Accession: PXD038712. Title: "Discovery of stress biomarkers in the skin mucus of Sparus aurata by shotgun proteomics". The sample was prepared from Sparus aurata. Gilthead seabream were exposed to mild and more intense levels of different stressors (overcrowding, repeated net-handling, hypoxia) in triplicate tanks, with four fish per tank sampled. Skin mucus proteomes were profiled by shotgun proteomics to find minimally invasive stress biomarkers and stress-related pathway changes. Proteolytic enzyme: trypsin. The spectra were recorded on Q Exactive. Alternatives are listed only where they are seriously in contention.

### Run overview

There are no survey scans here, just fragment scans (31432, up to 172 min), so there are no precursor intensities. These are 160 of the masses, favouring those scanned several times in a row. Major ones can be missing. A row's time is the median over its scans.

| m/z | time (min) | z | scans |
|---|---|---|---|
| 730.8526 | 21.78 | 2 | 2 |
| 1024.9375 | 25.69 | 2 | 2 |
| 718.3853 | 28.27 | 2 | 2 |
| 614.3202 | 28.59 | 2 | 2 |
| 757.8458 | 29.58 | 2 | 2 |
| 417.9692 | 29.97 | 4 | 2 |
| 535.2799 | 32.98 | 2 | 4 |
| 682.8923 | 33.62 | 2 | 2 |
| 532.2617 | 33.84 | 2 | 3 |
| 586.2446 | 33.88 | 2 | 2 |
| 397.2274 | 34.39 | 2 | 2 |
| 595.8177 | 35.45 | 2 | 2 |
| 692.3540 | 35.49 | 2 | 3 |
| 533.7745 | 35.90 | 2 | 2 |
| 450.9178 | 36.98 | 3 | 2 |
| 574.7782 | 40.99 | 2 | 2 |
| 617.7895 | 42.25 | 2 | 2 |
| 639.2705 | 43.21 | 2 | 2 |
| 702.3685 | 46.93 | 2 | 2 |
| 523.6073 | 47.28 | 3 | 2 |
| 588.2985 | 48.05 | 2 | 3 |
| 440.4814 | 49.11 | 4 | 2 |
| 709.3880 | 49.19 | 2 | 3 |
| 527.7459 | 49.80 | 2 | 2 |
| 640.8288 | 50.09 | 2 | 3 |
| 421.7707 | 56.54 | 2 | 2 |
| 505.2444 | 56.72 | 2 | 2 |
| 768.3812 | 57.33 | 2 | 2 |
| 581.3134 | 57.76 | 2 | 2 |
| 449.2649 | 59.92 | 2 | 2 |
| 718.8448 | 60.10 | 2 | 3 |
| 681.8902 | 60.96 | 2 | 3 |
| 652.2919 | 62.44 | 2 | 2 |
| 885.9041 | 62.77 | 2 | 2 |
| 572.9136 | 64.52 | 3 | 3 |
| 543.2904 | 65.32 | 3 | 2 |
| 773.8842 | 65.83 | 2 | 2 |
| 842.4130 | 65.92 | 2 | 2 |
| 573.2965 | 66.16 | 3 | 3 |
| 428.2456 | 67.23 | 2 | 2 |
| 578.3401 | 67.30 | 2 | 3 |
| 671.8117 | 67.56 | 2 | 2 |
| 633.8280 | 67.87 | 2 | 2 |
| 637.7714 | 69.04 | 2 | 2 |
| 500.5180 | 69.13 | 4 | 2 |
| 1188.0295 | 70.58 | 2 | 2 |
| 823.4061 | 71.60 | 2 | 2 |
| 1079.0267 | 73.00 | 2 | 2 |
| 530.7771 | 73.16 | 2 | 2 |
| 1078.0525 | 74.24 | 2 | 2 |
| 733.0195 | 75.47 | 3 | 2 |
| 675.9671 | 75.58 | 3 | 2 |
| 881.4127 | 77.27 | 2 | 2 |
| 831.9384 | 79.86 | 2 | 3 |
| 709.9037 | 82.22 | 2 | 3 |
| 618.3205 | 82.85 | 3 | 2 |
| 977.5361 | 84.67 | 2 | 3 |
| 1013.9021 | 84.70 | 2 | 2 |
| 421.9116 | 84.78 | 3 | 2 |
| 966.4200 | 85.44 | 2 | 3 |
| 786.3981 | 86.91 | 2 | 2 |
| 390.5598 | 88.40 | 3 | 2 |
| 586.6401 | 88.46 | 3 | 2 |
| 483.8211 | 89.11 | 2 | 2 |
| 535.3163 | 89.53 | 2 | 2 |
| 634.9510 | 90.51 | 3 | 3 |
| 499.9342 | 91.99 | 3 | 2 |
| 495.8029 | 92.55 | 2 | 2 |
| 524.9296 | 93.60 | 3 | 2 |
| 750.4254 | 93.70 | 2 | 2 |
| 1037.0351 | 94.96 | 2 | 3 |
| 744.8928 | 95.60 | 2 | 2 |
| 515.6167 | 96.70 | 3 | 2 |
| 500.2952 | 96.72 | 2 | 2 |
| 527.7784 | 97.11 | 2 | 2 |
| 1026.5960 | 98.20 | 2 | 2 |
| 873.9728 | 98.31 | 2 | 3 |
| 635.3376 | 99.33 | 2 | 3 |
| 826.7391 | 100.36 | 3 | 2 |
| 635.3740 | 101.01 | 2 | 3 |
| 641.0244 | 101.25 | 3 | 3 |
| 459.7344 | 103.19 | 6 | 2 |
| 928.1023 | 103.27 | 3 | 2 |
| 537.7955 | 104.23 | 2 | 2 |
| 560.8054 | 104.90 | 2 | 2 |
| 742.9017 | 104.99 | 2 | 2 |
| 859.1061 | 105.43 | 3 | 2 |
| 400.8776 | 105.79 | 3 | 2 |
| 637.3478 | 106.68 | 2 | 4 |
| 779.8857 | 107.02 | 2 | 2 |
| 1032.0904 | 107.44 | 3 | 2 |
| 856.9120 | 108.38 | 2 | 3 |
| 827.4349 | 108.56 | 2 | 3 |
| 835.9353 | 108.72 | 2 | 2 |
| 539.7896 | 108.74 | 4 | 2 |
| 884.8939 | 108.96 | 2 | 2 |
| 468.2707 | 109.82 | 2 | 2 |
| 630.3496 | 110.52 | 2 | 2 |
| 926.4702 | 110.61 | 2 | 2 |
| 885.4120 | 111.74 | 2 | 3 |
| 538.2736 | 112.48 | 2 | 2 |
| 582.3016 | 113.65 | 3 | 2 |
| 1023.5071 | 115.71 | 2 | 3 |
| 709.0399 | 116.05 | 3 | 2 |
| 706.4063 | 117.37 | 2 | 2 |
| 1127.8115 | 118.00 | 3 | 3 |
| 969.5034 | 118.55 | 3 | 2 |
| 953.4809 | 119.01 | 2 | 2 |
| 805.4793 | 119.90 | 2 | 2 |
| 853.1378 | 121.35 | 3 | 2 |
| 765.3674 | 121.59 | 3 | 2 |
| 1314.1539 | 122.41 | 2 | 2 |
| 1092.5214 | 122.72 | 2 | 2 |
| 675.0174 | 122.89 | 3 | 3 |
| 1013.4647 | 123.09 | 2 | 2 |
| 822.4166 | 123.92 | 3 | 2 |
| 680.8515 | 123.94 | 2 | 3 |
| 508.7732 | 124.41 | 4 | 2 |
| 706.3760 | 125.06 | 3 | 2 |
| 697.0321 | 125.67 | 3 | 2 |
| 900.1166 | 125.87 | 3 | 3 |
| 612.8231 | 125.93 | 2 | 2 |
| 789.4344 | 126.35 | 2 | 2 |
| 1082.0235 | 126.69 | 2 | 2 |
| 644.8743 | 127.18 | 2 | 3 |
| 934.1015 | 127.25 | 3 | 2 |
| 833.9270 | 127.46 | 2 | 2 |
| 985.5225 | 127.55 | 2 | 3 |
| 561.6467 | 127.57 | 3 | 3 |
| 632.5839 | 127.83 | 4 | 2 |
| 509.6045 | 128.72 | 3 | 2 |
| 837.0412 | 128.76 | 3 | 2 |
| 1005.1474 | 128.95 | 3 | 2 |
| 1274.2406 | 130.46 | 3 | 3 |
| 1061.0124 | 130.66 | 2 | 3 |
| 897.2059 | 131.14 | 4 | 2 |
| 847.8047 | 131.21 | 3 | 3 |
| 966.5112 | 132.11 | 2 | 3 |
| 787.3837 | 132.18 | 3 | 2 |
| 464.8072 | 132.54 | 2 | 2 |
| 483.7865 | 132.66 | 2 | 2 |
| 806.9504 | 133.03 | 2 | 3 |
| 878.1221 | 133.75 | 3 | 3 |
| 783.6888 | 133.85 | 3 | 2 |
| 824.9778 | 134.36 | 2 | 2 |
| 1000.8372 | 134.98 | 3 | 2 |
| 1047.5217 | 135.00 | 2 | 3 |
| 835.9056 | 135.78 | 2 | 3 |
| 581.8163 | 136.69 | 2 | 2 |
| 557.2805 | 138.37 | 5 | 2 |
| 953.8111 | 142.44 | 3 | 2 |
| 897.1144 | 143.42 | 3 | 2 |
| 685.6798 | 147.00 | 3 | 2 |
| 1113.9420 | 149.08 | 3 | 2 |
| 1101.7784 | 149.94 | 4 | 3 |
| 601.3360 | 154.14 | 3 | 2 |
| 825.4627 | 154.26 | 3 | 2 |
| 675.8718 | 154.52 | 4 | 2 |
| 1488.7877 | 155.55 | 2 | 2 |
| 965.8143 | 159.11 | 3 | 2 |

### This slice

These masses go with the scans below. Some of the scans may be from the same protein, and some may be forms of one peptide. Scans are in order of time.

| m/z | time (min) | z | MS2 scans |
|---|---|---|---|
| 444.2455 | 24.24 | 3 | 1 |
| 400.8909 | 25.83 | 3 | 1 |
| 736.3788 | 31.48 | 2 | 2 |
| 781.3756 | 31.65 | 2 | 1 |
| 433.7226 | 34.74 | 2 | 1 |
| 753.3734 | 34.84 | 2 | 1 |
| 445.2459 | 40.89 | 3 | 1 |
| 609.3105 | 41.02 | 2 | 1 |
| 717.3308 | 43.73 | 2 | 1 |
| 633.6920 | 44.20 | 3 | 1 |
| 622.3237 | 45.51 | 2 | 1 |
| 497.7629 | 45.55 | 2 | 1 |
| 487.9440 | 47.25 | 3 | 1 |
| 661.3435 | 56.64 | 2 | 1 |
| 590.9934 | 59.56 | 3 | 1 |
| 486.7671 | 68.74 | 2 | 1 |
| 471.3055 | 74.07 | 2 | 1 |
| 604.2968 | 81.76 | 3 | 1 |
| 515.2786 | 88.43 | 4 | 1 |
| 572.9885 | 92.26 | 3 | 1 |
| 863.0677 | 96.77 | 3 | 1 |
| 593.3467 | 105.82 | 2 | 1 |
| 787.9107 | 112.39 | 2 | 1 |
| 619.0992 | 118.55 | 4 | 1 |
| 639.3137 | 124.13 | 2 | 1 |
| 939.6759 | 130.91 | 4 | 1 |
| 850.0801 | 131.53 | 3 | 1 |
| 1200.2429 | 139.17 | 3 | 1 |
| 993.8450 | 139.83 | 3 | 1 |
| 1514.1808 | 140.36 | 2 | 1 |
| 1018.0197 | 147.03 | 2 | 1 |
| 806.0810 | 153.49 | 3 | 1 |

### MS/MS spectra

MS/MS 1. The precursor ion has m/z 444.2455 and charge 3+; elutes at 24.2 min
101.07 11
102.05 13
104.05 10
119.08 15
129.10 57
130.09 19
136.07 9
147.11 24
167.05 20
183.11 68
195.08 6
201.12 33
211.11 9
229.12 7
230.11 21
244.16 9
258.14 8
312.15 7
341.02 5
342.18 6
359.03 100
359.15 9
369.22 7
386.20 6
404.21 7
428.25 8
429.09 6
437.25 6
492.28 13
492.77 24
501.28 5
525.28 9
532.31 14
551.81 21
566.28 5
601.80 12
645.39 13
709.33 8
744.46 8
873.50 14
ID: EVTQEVIKQEK - 99%
From: Envoplakin-like (LOC115575925, A0A671U1Y1)
Peak assignments: 129.10: y1-H2O | 201.12: a2 | 147.11: y1 | 492.77: y8-NH3²⁺ | 551.81: y9²⁺ | 130.09: y1-NH3 | 532.31: y4 | 873.50: y7 | 102.05: a1 | 645.39: y5 | 492.28: y8-H2O²⁺ | 101.07: Imm-Q | 359.15: TQE internal | 211.11: b2-H2O | 744.46: y6 | 428.25: y7-H2O²⁺ | 258.14: y2-H2O | 404.21: y3 | 229.12: b2 | 312.15: b3-H2O | 386.20: y3-H2O | 437.25: y7²⁺ | 501.28: y8²⁺

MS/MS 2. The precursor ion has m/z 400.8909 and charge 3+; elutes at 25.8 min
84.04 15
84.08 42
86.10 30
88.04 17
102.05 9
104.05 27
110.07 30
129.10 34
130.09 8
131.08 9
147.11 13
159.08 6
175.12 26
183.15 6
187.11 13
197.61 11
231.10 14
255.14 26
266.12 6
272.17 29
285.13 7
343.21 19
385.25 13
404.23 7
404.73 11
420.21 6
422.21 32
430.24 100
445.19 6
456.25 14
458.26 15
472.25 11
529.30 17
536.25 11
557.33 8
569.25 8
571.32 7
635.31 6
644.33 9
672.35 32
ID: KVTEVDVSAPR - 99%
From: Pdgfa associated protein 1a (pdap1a, A0A671ULR3)
Peak assignments: 430.24: y4 | 84.08: Imm-K-NH3 | 672.35: b6 | 272.17: y2 | 255.14: y2-NH3 | 175.12: y1 | 343.21: y3 | 88.04: Imm-D | 529.30: y5 | 84.04: Imm-E-H2O | 458.26: b4 | 231.10: TE internal | 187.11: VS internal | 131.08: SA-CO internal | 102.05: Imm-E | 644.33: y6 | 557.33: b5 | 445.19: TEVD internal | 159.08: SA internal

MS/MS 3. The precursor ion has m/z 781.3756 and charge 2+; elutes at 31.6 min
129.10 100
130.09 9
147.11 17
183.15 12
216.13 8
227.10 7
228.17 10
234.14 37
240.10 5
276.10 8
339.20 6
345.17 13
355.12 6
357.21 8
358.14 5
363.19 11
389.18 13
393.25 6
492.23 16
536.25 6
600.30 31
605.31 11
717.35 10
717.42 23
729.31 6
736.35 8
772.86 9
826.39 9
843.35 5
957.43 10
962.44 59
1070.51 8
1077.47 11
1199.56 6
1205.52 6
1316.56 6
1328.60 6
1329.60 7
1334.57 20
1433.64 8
ID: KVEQDPEMLEESK - 99%
From: Envoplakin-like (LOC115575925, A0A671U1Y1)
Peak assignments: 129.10: y1-H2O | 962.44: y8 | 234.14: y2 | 600.30: b5 | 1334.57: y11 | 147.11: y1 | 492.23: y4 | 345.17: y3-H2O | 1077.47: y9 | 363.19: y3 | 605.31: y5 | 228.17: b2 | 957.43: b8 | 772.86: precursor-NH3²⁺ | 130.09: y1-NH3 | 826.39: b7 | 1070.51: b9 | 1433.64: y12 | 736.35: y6 | 357.21: b3 | 216.13: y2-H2O | 227.10: PE internal | 1329.60: b11 iso1 | 1199.56: b10 | 729.31: PEMLEE internal | 1328.60: b11 | 1316.56: y11-H2O | 1205.52: y10 | 339.20: b3-H2O | 358.14: PEM internal

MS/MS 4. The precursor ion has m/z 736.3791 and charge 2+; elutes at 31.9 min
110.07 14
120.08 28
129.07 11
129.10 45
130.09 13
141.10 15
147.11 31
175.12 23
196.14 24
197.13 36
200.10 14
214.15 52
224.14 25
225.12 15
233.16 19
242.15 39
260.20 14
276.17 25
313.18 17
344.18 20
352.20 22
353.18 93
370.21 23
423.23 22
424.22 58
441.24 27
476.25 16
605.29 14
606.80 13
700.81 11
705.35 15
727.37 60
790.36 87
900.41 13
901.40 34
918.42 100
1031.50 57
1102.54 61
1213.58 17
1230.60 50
ID: QLQAIQGQEAETR - 99%
From: Rab GTPase-binding effector protein 1 (RABEP1, A0A671VKN7)
Peak assignments: 918.42: y8 | 353.18: b3-NH3 | 790.36: y7 | 1102.54: y10 | 727.37: precursor-H2O²⁺ | 424.22: b4-NH3 | 1031.50: y9 | 214.15: a2 | 1230.60: y11 | 242.15: b2 | 901.40: y8-NH3 | 441.24: b4 | 224.14: b2-H2O | 276.17: y2 | 370.21: b3 | 175.12: y1 | 423.23: b4-H2O | 352.20: b3-H2O | 1213.58: y11-NH3 | 313.18: LQA internal | 476.25: y4 | 225.12: b2-NH3 | 605.29: y5 | 200.10: QA internal | 900.41: y8-H2O | 606.80: y11-H2O²⁺

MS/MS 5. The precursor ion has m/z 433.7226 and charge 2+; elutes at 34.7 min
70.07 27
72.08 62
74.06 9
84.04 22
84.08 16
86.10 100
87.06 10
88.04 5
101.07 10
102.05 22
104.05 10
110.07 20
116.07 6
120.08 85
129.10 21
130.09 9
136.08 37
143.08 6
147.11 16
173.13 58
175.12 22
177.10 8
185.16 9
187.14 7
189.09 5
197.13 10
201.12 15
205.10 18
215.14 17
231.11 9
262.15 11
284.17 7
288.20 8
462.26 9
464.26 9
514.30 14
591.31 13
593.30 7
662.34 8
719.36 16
ID: FGAESLSR - 99%
From: Globoside alpha-1,3-N-acetylgalactosaminyltransferase 1-like (LOC115580400, A0A671YBV5)
Peak assignments: 86.10: Imm-L/I | 120.08: Imm-F | 175.12: y1 | 102.05: Imm-E | 84.04: Imm-E-H2O | 205.10: b2 | 719.36: y7 | 591.31: y5 | 262.15: y2 | 462.26: y4 | 177.10: a2 | 662.34: y6

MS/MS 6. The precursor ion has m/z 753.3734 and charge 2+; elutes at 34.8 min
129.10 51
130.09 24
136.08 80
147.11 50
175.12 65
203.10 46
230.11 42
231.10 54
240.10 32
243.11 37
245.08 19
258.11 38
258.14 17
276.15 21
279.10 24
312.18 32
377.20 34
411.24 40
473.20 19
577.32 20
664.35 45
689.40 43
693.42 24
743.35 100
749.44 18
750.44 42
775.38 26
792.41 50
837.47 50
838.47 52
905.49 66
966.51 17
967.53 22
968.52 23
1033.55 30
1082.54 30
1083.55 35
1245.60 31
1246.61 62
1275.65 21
ID: TENQQLQSSLTEK - 99%
From: Rab GTPase-binding effector protein 1 (RABEP1, A0A671VKN7)
Peak assignments: 905.49: y8 | 231.10: b2 | 129.10: y1-H2O | 147.11: y1 | 792.41: y7 | 203.10: a2 | 664.35: y6 | 377.20: y3 | 1033.55: y9 | 775.38: y7-NH3 | 130.09: y1-NH3 | 276.15: y2 | 1275.65: y11 | 577.32: y5 | 473.20: b4 | 258.14: y2-H2O

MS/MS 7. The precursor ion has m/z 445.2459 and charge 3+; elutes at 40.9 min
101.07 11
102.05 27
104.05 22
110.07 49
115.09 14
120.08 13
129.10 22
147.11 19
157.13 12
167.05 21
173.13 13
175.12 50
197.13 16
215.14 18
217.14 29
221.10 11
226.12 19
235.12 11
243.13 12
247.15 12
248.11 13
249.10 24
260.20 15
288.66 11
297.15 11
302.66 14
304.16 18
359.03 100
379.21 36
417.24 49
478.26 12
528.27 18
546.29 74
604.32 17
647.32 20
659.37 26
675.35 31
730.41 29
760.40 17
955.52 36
ID: LQHPQALEIER - 99%
From: Envoplakin-like (LOC115575925, A0A671U1Y1)
Peak assignments: 546.29: y4 | 175.12: y1 | 417.24: y3 | 110.07: Imm-H | 379.21: b3 | 955.52: y8 | 675.35: b6 | 730.41: y6 | 102.05: Imm-E | 659.37: y5 | 226.12: PQ internal | 528.27: y4-H2O | 304.16: y2 | 215.14: LE-CO internal | 604.32: b5 | 302.66: b5²⁺ | 243.13: LE internal | 478.26: y8²⁺ | 297.15: PQA internal | 235.12: HP internal | 101.07: Imm-Q

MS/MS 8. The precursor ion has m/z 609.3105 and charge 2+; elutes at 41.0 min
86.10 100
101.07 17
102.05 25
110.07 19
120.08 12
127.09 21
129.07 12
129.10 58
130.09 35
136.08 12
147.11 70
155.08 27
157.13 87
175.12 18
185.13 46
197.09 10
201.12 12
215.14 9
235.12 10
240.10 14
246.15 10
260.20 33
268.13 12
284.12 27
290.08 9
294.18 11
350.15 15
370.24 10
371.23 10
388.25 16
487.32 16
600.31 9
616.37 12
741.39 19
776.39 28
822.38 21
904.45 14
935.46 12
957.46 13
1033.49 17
ID: ALEQC(+57.02)EVQIK - 99%
From: Envoplakin-like (LOC115575925, A0A671U1Y1)
Peak assignments: 86.10: Imm-L/I | 157.13: a2 | 147.11: y1 | 129.10: y1-H2O | 185.13: b2 | 130.09: y1-NH3 | 260.20: y2 | 776.39: y6 | 102.05: Imm-E | 101.07: Imm-Q | 1033.49: y8 | 487.32: y4 | 388.25: y3 | 904.45: y7 | 616.37: y5 | 371.23: y3-NH3 | 370.24: y3-H2O | 290.08: C(+57.02)E internal

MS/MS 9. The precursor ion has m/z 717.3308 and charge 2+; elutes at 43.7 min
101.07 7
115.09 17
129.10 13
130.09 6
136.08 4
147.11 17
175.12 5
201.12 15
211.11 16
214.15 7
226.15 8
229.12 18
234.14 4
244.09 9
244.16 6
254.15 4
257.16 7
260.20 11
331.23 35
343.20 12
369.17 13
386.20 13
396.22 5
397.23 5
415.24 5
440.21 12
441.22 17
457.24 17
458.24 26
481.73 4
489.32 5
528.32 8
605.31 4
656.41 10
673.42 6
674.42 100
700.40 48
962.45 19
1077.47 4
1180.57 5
Compared with scan 3, the neutral mass is about 128.09 Da lighter. The peaks in common include that scan's y1, y2, y5, y8 and y9. Moved by the same mass: scan 3's b3 to 229.12 (b2 here).
ID: VEQDPEMLEESK - 90%
From: Envoplakin-like (LOC115575925, A0A671U1Y1)
Peak assignments: 962.45: y8 | 229.12: b2 | 147.11: y1 | 211.11: b2-H2O | 201.12: a2 | 129.10: y1-H2O | 101.07: Imm-Q | 130.09: y1-NH3 | 605.31: y5 | 234.14: y2 | 481.73: y8²⁺ | 1077.47: y9

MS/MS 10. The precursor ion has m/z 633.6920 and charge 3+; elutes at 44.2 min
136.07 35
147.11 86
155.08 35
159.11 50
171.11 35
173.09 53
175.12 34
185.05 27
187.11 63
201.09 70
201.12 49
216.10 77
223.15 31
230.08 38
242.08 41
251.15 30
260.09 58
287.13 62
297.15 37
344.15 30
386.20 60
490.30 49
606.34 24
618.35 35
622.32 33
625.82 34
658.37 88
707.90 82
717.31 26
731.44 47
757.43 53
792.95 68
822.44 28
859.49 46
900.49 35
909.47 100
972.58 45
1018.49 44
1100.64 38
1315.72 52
ID: VSQAVVSQQLQLQSQKK - 99%
From: Envoplakin-like (LOC115575925, A0A671U1Y1)
Peak assignments: 909.47: b9-H2O | 658.37: y11²⁺ | 147.11: y1 | 707.90: y12²⁺ | 216.10: SQ internal | 792.95: y14²⁺ | 187.11: b2 | 287.13: SQA internal | 386.20: b4 | 757.43: y13²⁺ | 1315.72: y11 | 159.11: a2 | 490.30: y4 | 731.44: y6 | 859.49: y7 | 972.58: y8 | 1100.64: y9 | 297.15: b3-H2O | 900.49: y16²⁺ | 618.35: y5 | 171.11: AV internal | 344.15: SQQ internal | 606.34: y10-NH3²⁺

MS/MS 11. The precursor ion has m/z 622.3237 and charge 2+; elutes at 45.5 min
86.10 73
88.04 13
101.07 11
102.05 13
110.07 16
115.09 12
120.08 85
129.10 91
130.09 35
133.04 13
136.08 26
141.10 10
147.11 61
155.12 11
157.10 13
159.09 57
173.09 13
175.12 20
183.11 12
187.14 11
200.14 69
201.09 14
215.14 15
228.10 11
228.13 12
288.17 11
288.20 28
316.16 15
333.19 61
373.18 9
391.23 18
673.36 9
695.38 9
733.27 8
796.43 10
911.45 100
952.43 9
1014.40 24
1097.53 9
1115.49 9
ID: TDRAPLAADWK - 90%
From: Phosphatidylinositol transfer protein alpha isoform (PITPNA, A0A671Y6I5)
Peak assignments: 911.45: b9 | 129.10: y1-H2O | 86.10: Imm-L/I | 147.11: y1 | 333.19: y2 | 159.09: Imm-W | 130.09: y1-NH3 | 316.16: y2-NH3 | 88.04: Imm-D | 796.43: b8 | 373.18: b3 | 1097.53: b10

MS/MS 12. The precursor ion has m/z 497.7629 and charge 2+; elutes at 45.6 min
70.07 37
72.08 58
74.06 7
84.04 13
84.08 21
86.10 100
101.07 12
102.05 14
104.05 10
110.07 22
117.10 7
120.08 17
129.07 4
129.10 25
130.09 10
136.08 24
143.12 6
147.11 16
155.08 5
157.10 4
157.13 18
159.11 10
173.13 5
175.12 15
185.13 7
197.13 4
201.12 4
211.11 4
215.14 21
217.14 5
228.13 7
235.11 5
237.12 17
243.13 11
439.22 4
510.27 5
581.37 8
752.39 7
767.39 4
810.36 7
ID: LEELAYTR - 80%; none of these - 20%
From: Si:ch73-132f6.5 (lratb.1, A0A671UIY8), if the peptide is right
Peak assignments: 86.10: Imm-L/I | 136.08: Imm-Y | 215.14: a2 | 175.12: y1 | 102.05: Imm-E | 84.04: Imm-E-H2O | 243.13: b2 | 74.06: Imm-T | 752.39: y6 | 510.27: y4 | 439.22: y3

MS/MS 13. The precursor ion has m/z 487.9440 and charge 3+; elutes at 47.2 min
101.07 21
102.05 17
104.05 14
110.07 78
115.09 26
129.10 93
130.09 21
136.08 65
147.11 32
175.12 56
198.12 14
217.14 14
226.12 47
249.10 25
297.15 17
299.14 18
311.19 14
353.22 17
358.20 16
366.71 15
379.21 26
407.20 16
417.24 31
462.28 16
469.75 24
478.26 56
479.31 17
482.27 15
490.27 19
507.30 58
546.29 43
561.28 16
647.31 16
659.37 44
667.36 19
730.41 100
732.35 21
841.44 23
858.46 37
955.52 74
Compared with scan 7, the neutral mass is about 128.09 Da heavier. Shared peaks include that scan's y1, y3, y4, y5, y6, y8 and y8²⁺. Moved by the same mass, divided by the ion's charge: that scan's b3 to 507.30 (b4 here), b5²⁺ to 366.71 (b6²⁺ here).
ID: KLQHPQALEIER - 99%
From: Envoplakin-like (LOC115575925, A0A671U1Y1)
Peak assignments: 730.41: y6 | 110.07: Imm-H | 955.52: y8 | 507.30: b4 | 175.12: y1 | 478.26: y8²⁺ | 226.12: PQ internal | 659.37: y5 | 546.29: y4 | 858.46: y7 | 417.24: y3 | 379.21: LQH internal | 469.75: y8-NH3²⁺ | 841.44: y7-NH3 | 101.07: Imm-Q | 490.27: b4-NH3 | 667.36: y11²⁺ | 102.05: Imm-E | 479.31: a4 | 353.22: b3-NH3 | 297.15: PQA internal | 358.20: b6-NH3²⁺ | 366.71: b6²⁺ | 482.27: precursor-NH3³⁺ | 198.12: PQ-CO internal

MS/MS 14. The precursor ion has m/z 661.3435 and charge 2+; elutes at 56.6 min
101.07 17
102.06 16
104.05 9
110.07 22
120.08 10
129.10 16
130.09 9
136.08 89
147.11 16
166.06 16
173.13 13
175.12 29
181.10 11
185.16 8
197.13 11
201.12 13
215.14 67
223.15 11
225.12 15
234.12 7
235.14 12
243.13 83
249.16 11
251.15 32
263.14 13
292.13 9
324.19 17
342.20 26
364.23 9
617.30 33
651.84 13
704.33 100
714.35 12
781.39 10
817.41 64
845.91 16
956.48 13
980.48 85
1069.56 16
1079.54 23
ID: ELVYLSGQQER - 99%
From: Envoplakin-like (LOC115575925, A0A671U1Y1)
Peak assignments: 704.33: y6 | 136.08: Imm-Y | 980.48: y8 | 243.13: b2 | 215.14: a2 | 817.41: y7 | 617.30: y5 | 175.12: y1 | 342.20: b3 | 1079.54: y9 | 324.19: b3-H2O | 101.07: Imm-Q | 102.06: a1 | 225.12: b2-H2O | 263.14: VY internal | 173.13: LS-CO internal | 201.12: LS internal | 235.14: VY-CO internal

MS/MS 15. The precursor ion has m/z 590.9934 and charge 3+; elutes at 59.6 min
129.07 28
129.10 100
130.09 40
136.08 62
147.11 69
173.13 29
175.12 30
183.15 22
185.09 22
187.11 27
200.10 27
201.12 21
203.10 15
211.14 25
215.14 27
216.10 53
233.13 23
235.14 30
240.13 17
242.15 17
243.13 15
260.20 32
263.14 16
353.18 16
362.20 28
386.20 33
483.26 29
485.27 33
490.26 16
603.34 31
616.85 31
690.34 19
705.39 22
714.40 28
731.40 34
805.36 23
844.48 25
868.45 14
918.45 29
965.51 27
Against scan 10, this peptide measures about 128.10 Da lighter. Recurring here: that scan's b2, b4 and y1. Shifted by that mass: scan 10's y4 to 362.20 (y3 here), y5 to 490.26 (y4 here), y6 to 603.34 (y5 here), y7 to 731.40 (y6 here), y8 to 844.48 (y7 here).
ID: VSQAVVSQQLQLQSQK - 99%
From: Envoplakin-like (LOC115575925, A0A671U1Y1)
Peak assignments: 129.10: y1-H2O | 147.11: y1 | 130.09: y1-NH3 | 731.40: y6 | 386.20: b4 | 485.27: b5 | 603.34: y5 | 362.20: y3 | 187.11: b2 | 844.48: y7 | 490.26: y4

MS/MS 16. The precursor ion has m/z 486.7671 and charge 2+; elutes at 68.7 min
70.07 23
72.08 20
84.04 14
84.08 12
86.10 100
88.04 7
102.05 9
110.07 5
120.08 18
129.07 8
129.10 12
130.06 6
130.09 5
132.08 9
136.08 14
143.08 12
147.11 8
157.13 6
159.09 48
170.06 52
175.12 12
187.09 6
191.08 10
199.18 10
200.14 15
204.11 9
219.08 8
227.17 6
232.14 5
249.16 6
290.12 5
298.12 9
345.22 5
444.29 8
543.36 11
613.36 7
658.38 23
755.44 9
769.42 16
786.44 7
ID: WQDVVLGR - 99%
From: Globoside alpha-1,3-N-acetylgalactosaminyltransferase 1-like (LOC115580400, A0A671YBV5)
Peak assignments: 86.10: Imm-L/I | 159.09: Imm-W | 658.38: y6 | 72.08: Imm-V | 769.42: y7-NH3 | 84.04: Imm-Q-NH3 | 175.12: y1 | 543.36: y5 | 298.12: b2-NH3 | 444.29: y4 | 786.44: y7 | 88.04: Imm-D | 232.14: y2 | 345.22: y3

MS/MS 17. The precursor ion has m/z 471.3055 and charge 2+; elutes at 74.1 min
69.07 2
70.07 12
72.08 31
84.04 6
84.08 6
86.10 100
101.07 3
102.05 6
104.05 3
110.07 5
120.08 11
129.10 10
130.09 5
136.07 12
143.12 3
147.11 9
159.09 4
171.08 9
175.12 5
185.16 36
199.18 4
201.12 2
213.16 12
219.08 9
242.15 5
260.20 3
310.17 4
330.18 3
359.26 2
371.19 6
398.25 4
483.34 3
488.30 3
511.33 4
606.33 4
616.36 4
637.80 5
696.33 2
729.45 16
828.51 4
ID: IVIQEVLK - 99%
From: Envoplakin-like (LOC115575925, A0A671U1Y1)
Peak assignments: 86.10: Imm-L/I | 185.16: a2 | 72.08: Imm-V | 729.45: y6 | 213.16: b2 | 129.10: y1-H2O | 147.11: y1 | 84.08: Imm-K-NH3 | 84.04: Imm-E-H2O | 102.05: Imm-E | 371.19: IQE internal | 242.15: IQ internal | 130.09: y1-NH3 | 828.51: y7 | 616.36: y5 | 101.07: Imm-Q | 260.20: y2 | 488.30: y4 | 359.26: y3

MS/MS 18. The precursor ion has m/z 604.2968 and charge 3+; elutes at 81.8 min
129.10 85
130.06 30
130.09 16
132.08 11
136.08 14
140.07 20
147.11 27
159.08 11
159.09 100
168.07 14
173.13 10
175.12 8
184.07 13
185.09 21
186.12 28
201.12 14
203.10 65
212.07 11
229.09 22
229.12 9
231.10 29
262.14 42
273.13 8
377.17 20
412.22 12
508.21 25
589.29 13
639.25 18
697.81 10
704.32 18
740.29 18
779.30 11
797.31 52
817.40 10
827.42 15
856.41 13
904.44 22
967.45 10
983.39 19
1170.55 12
ID: NNIEAVWQEESHLNK - 90%
From: Globoside alpha-1,3-N-acetylgalactosaminyltransferase 1-like (LOC115580400, A0A671YBV5)
Peak assignments: 159.09: Imm-W | 129.10: y1-H2O | 147.11: y1 | 229.09: b2 | 130.09: y1-NH3 | 856.41: y7 | 1170.55: y9 | 212.07: b2-NH3 | 967.45: y8-NH3
Further peaks fit a co-eluting peptide: TEGKPSINWGTMMDDK, charge 3, m/z 603.94; its peaks: 231.10: b2 | 262.14: y2 | 377.17: y3 | 508.21: y4 | 639.25: y5 | 740.29: y6 | 797.31: y7 | 827.42: b8 | 983.39: y8

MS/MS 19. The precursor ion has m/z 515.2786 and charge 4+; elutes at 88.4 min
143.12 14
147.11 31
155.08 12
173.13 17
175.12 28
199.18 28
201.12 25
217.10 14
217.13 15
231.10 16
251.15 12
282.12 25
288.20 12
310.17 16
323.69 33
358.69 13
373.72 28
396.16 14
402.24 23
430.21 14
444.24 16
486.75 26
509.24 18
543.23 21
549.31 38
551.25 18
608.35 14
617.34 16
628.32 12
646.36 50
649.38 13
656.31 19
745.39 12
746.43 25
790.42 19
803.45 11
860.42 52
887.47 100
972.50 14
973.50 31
ID: LSVHHAAAQGLIDQGHLYK - 99%
From: Envoplakin-like (LOC115575925, A0A671U1Y1)
Peak assignments: 860.42: y7 | 973.50: y8 | 147.11: y1 | 486.75: b10²⁺ | 201.12: b2 | 173.13: a2 | 310.17: y2 | 617.34: y5 | 972.50: b10 | 358.69: b7²⁺ | 745.39: y6

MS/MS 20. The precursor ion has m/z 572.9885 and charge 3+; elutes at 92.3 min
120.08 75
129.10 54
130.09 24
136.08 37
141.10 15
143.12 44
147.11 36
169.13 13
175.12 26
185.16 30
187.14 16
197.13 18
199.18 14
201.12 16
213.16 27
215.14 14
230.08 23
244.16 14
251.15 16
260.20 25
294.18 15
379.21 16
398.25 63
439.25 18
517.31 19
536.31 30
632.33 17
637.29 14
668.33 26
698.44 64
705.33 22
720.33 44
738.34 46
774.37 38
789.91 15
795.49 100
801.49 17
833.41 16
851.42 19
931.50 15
ID: LHQEETLAPPVLELK - 99%
From: Engulfment and cell motility 3 (ELMO3, A0A671UVL0)
Peak assignments: 795.49: y7 | 698.44: y6 | 398.25: y7²⁺ | 129.10: y1-H2O | 738.34: b6 | 720.33: b6-H2O | 147.11: y1 | 185.16: VL-CO internal | 536.31: PPVLE internal | 213.16: VL internal | 260.20: y2 | 130.09: y1-NH3 | 851.42: b7 | 439.25: PVLE internal | 197.13: PV internal | 833.41: b7-H2O | 251.15: b2 | 379.21: b3 | 187.14: TL-CO internal | 294.18: PPV internal | 637.29: b5 | 215.14: TL internal | 169.13: PV-CO internal

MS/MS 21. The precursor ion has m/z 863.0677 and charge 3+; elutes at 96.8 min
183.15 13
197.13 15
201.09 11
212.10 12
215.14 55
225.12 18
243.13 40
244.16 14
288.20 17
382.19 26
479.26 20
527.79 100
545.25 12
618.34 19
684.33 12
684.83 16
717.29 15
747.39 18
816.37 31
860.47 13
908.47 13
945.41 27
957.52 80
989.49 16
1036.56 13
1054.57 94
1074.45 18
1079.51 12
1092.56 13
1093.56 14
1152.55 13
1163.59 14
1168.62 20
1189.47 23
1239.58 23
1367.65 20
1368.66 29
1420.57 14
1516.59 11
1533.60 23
ID: MLHYGDVEEDTENPPIETLQEK - 99%
From: Engulfment and cell motility 3 (ELMO3, A0A671UVL0)
Peak assignments: 527.79: y9²⁺ | 1054.57: y9 | 957.52: y8 | 215.14: TL internal | 243.13: IE internal | 816.37: b7 | 945.41: b8 | 382.19: b3 | 1533.60: b13 | 1189.47: b10 | 479.26: y8²⁺ | 1168.62: y10 | 618.34: y5 | 747.39: y6 | 225.12: IE-H2O internal | 1074.45: b9 | 197.13: TL-H2O internal | 717.29: b6 | 860.47: y7 | 1036.56: y9-H2O | 545.25: b4 | 212.10: NP internal | 1516.59: b13-NH3

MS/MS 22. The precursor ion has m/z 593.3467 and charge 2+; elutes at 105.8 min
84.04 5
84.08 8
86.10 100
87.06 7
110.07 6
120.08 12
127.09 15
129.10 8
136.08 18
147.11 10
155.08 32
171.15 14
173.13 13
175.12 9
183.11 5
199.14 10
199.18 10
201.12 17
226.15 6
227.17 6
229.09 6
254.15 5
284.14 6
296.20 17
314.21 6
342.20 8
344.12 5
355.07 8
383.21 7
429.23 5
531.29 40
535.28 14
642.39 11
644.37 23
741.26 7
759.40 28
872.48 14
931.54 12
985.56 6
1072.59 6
ID: ISLLDIPSATR - 99%
From: Globoside alpha-1,3-N-acetylgalactosaminyltransferase 1-like (LOC115580400, A0A671YBV5)
Peak assignments: 86.10: Imm-L/I | 531.29: y5 | 759.40: y7 | 644.37: y6 | 296.20: b3-H2O | 201.12: b2 | 872.48: y8 | 173.13: a2 | 199.18: LL-CO internal | 175.12: y1 | 342.20: LLD internal | 227.17: LL internal | 1072.59: y10 | 314.21: b3 | 985.56: y9 | 183.11: b2-H2O | 429.23: SLLD internal

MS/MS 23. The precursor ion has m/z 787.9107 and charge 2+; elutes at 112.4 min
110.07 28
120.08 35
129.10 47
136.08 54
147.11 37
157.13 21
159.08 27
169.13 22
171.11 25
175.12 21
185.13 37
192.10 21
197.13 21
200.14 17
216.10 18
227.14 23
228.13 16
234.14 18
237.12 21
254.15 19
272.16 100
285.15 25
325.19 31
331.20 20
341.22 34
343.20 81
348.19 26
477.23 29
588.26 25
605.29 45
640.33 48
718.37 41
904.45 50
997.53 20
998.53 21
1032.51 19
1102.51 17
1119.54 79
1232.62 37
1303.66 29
ID: SAIALSQWIQENSK - 99%
From: RNA helicase (IFIH1, A0A671Y2L6)
Peak assignments: 272.16: b3 | 343.20: b4 | 1119.54: y9 | 904.45: y7 | 129.10: y1-H2O | 605.29: y5 | 718.37: y6 | 147.11: y1 | 185.13: AI internal | 1232.62: y10 | 325.19: b4-H2O | 477.23: y4 | 1303.66: y11 | 159.08: b2 | 348.19: y3 | 588.26: y5-NH3 | 157.13: AI-CO internal | 1032.51: y8 | 254.15: b3-H2O | 234.14: y2 | 216.10: SQ internal | 1102.51: y9-NH3

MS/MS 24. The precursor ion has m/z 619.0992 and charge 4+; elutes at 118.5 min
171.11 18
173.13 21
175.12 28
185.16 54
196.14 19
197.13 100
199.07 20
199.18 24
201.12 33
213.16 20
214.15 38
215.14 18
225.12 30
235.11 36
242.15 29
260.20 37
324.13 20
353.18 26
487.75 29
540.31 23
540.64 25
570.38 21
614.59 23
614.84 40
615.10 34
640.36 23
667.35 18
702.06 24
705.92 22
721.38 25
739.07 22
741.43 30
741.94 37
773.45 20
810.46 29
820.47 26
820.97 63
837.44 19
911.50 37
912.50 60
ID: QLQSVEGLHAIVVTDRDGVPVIK - 90%
From: Late endosomal/lysosomal adaptor, MAPK and MTOR activator 3 (LAMTOR3, A0A671X5M4)
Peak assignments: 614.84: precursor-NH3⁴⁺ | 214.15: a2 | 260.20: y2 | 741.94: y14²⁺ iso1 | 615.10: precursor-NH3⁴⁺ iso1 | 741.43: y14²⁺ | 225.12: b2-NH3 | 242.15: b2 | 487.75: b9-H2O²⁺ | 353.18: b3-NH3 | 540.64: y15³⁺ iso1 | 702.06: y20³⁺ | 614.59: precursor-H2O⁴⁺ | 540.31: y15³⁺ | 705.92: y13²⁺ | 837.44: b8-H2O

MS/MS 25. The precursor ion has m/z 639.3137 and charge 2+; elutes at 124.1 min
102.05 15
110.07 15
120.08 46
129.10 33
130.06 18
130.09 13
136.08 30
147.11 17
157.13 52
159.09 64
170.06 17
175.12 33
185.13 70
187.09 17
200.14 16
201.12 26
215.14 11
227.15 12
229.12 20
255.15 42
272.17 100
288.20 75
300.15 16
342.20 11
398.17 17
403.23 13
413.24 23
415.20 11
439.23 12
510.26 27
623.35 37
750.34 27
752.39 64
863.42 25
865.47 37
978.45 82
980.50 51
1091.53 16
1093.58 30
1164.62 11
ID: WIDLTMDDIR - 99%
From: Phosphatidylinositol transfer protein alpha isoform (PITPNA, A0A671Y6I5)
Peak assignments: 272.17: a2 | 978.45: y8 | 288.20: y2 | 159.09: Imm-W | 175.12: y1 | 510.26: b4-H2O | 750.34: y6 | 863.42: y7 | 1091.53: y9 | 403.23: y3 | 415.20: b3 | 342.20: IDL internal
Further peaks fit a co-eluting peptide: LALDLEIATYR, charge 2, m/z 639.36; its peaks: 185.13: b2 | 413.24: b4 | 439.23: y3 | 623.35: y5 | 752.39: y6 | 865.47: y7 | 980.50: y8 | 1093.58: y9 | 1164.62: y10

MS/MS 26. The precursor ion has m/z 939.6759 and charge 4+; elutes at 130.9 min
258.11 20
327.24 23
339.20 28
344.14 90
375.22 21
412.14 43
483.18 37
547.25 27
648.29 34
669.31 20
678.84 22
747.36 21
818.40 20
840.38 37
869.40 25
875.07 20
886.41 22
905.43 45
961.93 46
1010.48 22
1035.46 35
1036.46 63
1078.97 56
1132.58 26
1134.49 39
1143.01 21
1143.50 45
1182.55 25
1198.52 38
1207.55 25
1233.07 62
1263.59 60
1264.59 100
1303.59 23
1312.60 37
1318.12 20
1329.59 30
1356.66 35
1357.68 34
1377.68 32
ID: DLDLTEQAC(+57.02)SPLQQSFNEYC(+57.02)PDIQRQEDEVK - 90%
From: Envoplakin-like (LOC115575925, A0A671U1Y1)
Peak assignments: 344.14: b3 | 1263.59: y20²⁺ | 1078.97: y17²⁺ | 961.93: y15²⁺ | 1143.50: y18²⁺ iso1 | 1134.49: y18-NH3²⁺ | 1198.52: y19-NH3²⁺ | 840.38: y13²⁺ | 1356.66: y11 | 1035.46: y16²⁺ | 339.20: PLQ internal | 869.40: b8-NH3 | 1303.59: y21-NH3²⁺ | 886.41: b8 | 678.84: y11²⁺ | 375.22: y3 | 1143.01: y18²⁺ | 747.36: y6 | 258.11: EQ internal | 875.07: y21³⁺ | 669.31: b6-H2O

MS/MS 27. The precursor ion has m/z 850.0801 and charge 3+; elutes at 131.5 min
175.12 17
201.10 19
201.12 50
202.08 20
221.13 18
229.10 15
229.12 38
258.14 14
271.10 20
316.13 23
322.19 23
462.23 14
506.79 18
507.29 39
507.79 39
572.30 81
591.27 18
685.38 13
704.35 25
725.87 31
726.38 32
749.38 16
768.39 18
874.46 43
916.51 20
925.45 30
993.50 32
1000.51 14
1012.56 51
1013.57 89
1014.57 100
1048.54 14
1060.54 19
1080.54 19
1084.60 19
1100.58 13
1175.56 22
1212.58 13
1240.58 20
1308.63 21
ID: SPTRPAPMSPMSPMSPFSPLSSMK - 60%; none of these - 40%
From: Envoplakin-like (LOC115575925, A0A671U1Y1), if the peptide is right
Peak assignments: 993.50: y9 | 925.45: b9 | 1308.63: y12 | 1240.58: b12 | 1080.54: y10 | 749.38: y7 | 258.14: a3 | 1212.58: a12
Further peaks fit a co-eluting peptide: YPALTKPENEDIDWGLLEGETR, charge 3, m/z 849.42; its peaks: 175.12: y1 | 462.23: y4 | 591.27: y5 | 704.35: y6 | 874.46: y8 | 1060.54: y9 | 1175.56: y10

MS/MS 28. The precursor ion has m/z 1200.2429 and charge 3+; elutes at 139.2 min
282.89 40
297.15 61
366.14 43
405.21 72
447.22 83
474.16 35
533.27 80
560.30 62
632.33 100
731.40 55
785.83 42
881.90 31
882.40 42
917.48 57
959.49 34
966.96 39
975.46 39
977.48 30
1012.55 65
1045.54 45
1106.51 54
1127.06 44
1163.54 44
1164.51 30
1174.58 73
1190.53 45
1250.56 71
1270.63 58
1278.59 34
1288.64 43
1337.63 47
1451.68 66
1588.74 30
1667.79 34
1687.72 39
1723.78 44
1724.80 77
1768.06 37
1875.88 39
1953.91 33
ID: IMNAIHAHAELSPTC(+57.02)DLGSQNYEQWVVQTER at M+1 - 90%
From: RNA helicase (IFIH1, A0A671Y2L6)
Peak assignments: 632.33: y5 | 533.27: y4 | 1174.58: y9 | 405.21: y3 | 1451.68: y11 | 1270.63: b12-H2O | 917.48: y7 | 731.40: y6 | 1337.63: y10 | 1190.53: y20-NH3²⁺ | 1045.54: y8 | 1723.78: y14 | 1288.64: b12 | 474.16: PTC(+57.02)D internal | 959.49: b9 | 1588.74: b28-NH3²⁺

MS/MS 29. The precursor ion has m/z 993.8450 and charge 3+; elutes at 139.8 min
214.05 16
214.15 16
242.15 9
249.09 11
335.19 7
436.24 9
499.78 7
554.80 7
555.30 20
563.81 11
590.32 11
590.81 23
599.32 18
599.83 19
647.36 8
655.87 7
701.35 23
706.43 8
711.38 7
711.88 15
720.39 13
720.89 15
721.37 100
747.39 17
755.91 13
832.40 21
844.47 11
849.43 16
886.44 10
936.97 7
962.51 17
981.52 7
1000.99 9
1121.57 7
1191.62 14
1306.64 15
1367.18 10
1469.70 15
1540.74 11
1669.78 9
ID: QIAAHNILHQAIEAYDTQLQPSTTTSK - 99%
From: Envoplakin-like (LOC115575925, A0A671U1Y1)
Peak assignments: 721.37: y7 | 590.81: b11-NH3²⁺ | 832.40: y8-NH3 | 555.30: b10-NH3²⁺ | 599.83: b11²⁺ iso1 | 599.32: b11²⁺ | 962.51: y9 | 747.39: b14-NH3²⁺ | 849.43: y8 | 214.15: a2 | 1306.64: y12 | 711.88: b13-NH3²⁺ | 720.89: b13²⁺ iso1 | 1469.70: y13 | 1191.62: y11 | 755.91: b14²⁺ | 720.39: b13²⁺ | 563.81: b10²⁺ | 590.32: b11-H2O²⁺ | 1540.74: y14 | 844.47: b8-NH3 | 886.44: b16-NH3²⁺ | 1669.78: y15 | 1000.99: b18-NH3²⁺ | 436.24: y4 | 242.15: b2 | 647.36: b12-NH3²⁺ | 554.80: b10-H2O²⁺ | 335.19: y3 | 711.38: b13-H2O²⁺ | 1121.57: b20-NH3²⁺ | 499.78: b9²⁺ | 655.87: b12²⁺ | 981.52: b9-NH3

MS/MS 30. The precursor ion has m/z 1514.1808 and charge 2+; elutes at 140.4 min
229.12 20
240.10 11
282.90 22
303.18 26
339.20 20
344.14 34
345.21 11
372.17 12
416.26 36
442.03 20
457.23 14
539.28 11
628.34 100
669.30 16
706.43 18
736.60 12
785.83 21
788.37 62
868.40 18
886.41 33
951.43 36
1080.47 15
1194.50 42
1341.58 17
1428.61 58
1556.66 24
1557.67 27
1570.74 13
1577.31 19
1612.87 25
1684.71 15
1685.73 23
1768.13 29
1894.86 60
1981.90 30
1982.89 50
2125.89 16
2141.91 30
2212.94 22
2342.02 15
Compared with scan 26, the neutral mass is about 728.33 Da lighter. Shared peaks include scan 26's b3 and b8. Moved by the same mass: scan 26's y11 to 628.34 (y5 here).
ID: DLDLTEQAC(+57.02)SPLQQSFNEYC(+57.02)PDIQR - 99%
From: Envoplakin-like (LOC115575925, A0A671U1Y1)
Peak assignments: 628.34: y5 | 788.37: y6 | 1894.86: y15 | 1428.61: y11 | 1982.89: y16 iso1 | 1194.50: y9 | 951.43: y7 | 416.26: y3 | 344.14: b3 | 886.41: b8 | 2141.91: y17 | 1981.90: y16 | 1557.67: y12 iso1 | 303.18: y2 | 1556.66: y12 | 1685.73: y13 iso1 | 2212.94: y18 | 339.20: PLQ internal | 229.12: b2 | 868.40: b8-H2O | 1341.58: y10 | 669.30: b6-H2O | 1684.71: y13 | 1080.47: y8 | 457.23: b4

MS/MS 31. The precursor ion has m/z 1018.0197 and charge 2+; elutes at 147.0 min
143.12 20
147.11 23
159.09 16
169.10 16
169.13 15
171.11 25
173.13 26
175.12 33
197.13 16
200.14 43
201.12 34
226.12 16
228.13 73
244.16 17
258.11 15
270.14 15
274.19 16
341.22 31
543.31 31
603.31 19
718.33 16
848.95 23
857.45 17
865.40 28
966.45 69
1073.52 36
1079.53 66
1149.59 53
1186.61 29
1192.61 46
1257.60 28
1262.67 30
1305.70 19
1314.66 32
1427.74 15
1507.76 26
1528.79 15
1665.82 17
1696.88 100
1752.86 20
ID: VQESESLLGALQQAFSEAK - 60%; none of these - 40%
From: Rab GTPase-binding effector protein 1 (RABEP1, A0A671VKN7), if the peptide is right
Peak assignments: 228.13: b2 | 1149.59: y11 | 200.14: a2 | 201.12: y2-NH3 | 1262.67: y12 | 147.11: y1

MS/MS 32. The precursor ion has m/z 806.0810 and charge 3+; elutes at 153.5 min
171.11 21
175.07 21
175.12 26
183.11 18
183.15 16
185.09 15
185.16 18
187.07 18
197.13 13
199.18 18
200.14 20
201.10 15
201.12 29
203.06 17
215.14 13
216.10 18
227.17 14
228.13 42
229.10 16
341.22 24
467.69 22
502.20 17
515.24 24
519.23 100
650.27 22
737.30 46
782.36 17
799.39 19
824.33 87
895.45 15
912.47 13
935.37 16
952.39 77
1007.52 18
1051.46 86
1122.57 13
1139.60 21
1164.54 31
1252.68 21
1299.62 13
ID: ADTNLGNILLNIIVQSSMPC(+57.02)SR - 99%
From: Nuclear pore complex protein Nup50 (NUP50, A0A671WIP0)
Peak assignments: 519.23: y4 | 824.33: y7 | 1051.46: y9 | 952.39: y8 | 737.30: y6 | 228.13: NL internal | 1164.54: y10 | 175.12: y1 | 341.22: NIL internal | 515.24: b5 | 467.69: y8-H2O²⁺ | 650.27: y5 | 1252.68: b12 | 175.07: SS internal | 171.11: LG internal | 1139.60: b11 | 200.14: NL-CO internal | 799.39: b8 | 187.07: b2 | 216.10: TN internal | 199.18: IL-CO internal | 502.20: y4-NH3 | 782.36: b8-NH3 | 935.37: y8-NH3 | 229.10: MP internal | 201.10: MP-CO internal | 895.45: b9-NH3 | 227.17: IL internal | 912.47: b9 | 1122.57: b11-NH3

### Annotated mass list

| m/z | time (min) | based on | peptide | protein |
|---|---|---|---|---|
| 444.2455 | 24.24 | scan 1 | EVTQEVIKQEK | Envoplakin-like (A0A671U1Y1) |
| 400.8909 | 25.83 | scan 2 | KVTEVDVSAPR | pdap1a |
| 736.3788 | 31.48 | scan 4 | QLQAIQGQEAETR | RABEP1 |
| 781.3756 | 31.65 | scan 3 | KVEQDPEMLEESK | Envoplakin-like (A0A671U1Y1) |
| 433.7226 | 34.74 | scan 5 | FGAESLSR | Globoside alpha-1,3-N-acetylgalactosaminyltransferase 1-like (A0A671YBV5) |
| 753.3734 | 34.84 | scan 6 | TENQQLQSSLTEK | RABEP1 |
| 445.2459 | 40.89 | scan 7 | LQHPQALEIER | Envoplakin-like (A0A671U1Y1) |
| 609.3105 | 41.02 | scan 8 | ALEQC(+57.02)EVQIK | Envoplakin-like (A0A671U1Y1) |
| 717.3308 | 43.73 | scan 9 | VEQDPEMLEESK | Envoplakin-like (A0A671U1Y1) |
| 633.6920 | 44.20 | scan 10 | VSQAVVSQQLQLQSQKK | Envoplakin-like (A0A671U1Y1) |
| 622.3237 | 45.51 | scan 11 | TDRAPLAADWK | PITPNA |
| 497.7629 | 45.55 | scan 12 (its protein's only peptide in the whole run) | LEELAYTR (uncertain) | lratb.1, if the peptide is right (rests on one peptide) |
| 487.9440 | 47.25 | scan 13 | KLQHPQALEIER | Envoplakin-like (A0A671U1Y1) |
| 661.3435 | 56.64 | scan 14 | ELVYLSGQQER | Envoplakin-like (A0A671U1Y1) |
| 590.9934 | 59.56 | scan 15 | VSQAVVSQQLQLQSQK | Envoplakin-like (A0A671U1Y1) |
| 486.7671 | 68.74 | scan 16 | WQDVVLGR | Globoside alpha-1,3-N-acetylgalactosaminyltransferase 1-like (A0A671YBV5) |
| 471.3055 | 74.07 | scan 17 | IVIQEVLK | Envoplakin-like (A0A671U1Y1) |
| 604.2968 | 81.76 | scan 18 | NNIEAVWQEESHLNK | Globoside alpha-1,3-N-acetylgalactosaminyltransferase 1-like (A0A671YBV5) |
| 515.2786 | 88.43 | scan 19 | LSVHHAAAQGLIDQGHLYK | Envoplakin-like (A0A671U1Y1) |
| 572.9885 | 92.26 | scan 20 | LHQEETLAPPVLELK | ELMO3 |
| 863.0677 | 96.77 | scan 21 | MLHYGDVEEDTENPPIETLQEK | ELMO3 |
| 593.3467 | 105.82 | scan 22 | ISLLDIPSATR | Globoside alpha-1,3-N-acetylgalactosaminyltransferase 1-like (A0A671YBV5) |
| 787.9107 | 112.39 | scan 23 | SAIALSQWIQENSK | IFIH1 |
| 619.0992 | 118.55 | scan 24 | QLQSVEGLHAIVVTDRDGVPVIK | LAMTOR3 |
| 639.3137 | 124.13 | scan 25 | WIDLTMDDIR | PITPNA |
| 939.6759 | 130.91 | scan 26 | DLDLTEQAC(+57.02)SPLQQSFNEYC(+57.02)PDIQRQEDEVK | Envoplakin-like (A0A671U1Y1) |
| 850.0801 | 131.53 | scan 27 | SPTRPAPMSPMSPMSPFSPLSSMK (uncertain) | Envoplakin-like (A0A671U1Y1), if the peptide is right |
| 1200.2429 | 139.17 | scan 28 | IMNAIHAHAELSPTC(+57.02)DLGSQNYEQWVVQTER at M+1 | IFIH1 |
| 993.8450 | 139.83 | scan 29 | QIAAHNILHQAIEAYDTQLQPSTTTSK | Envoplakin-like (A0A671U1Y1) |
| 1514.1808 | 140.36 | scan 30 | DLDLTEQAC(+57.02)SPLQQSFNEYC(+57.02)PDIQR | Envoplakin-like (A0A671U1Y1) |
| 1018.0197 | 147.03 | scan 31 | VQESESLLGALQQAFSEAK (uncertain) | RABEP1, if the peptide is right |
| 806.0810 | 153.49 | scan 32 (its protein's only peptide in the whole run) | ADTNLGNILLNIIVQSSMPC(+57.02)SR | NUP50 (rests on one peptide) |

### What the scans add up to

- Scans 1, 3, 7, 8, 9, 10, 13, 14, 15, 17, 19, 26, 29 and 30: 14 peptides of Envoplakin-like (LOC115575925, A0A671U1Y1). These scans cover residues 85-96, 156-182, 219-229, 513-522, 671-701, 876-892, 1124-1136, 1235-1245, 1443-1450 and 1898-1916 of its 2057 residues. Scan 27 may belong here too.
- Scans 4 and 6: 2 peptides of Rab GTPase-binding effector protein 1 (RABEP1, A0A671VKN7). These scans cover residues 536-548 and 747-759 of its 856 residues. Scan 31 may belong here too.
- Scans 5, 16, 18 and 22: 4 peptides of Globoside alpha-1,3-N-acetylgalactosaminyltransferase 1-like (LOC115580400, A0A671YBV5). These scans cover residues 189-207, 239-246 and 313-327 of its 375 residues.
- Scans 11 and 25: 2 peptides of Phosphatidylinositol transfer protein alpha isoform (PITPNA, A0A671Y6I5). These scans cover residues 166-176 and 231-240 of its 265 residues.
- Scans 20 and 21: 2 peptides of Engulfment and cell motility 3 (ELMO3, A0A671UVL0). These scans cover residues 508-522 and 570-591 of its 715 residues.
- Scans 23 and 28: 2 peptides of RNA helicase (IFIH1, A0A671Y2L6). These scans cover residues 526-556 and 677-690 of its 979 residues.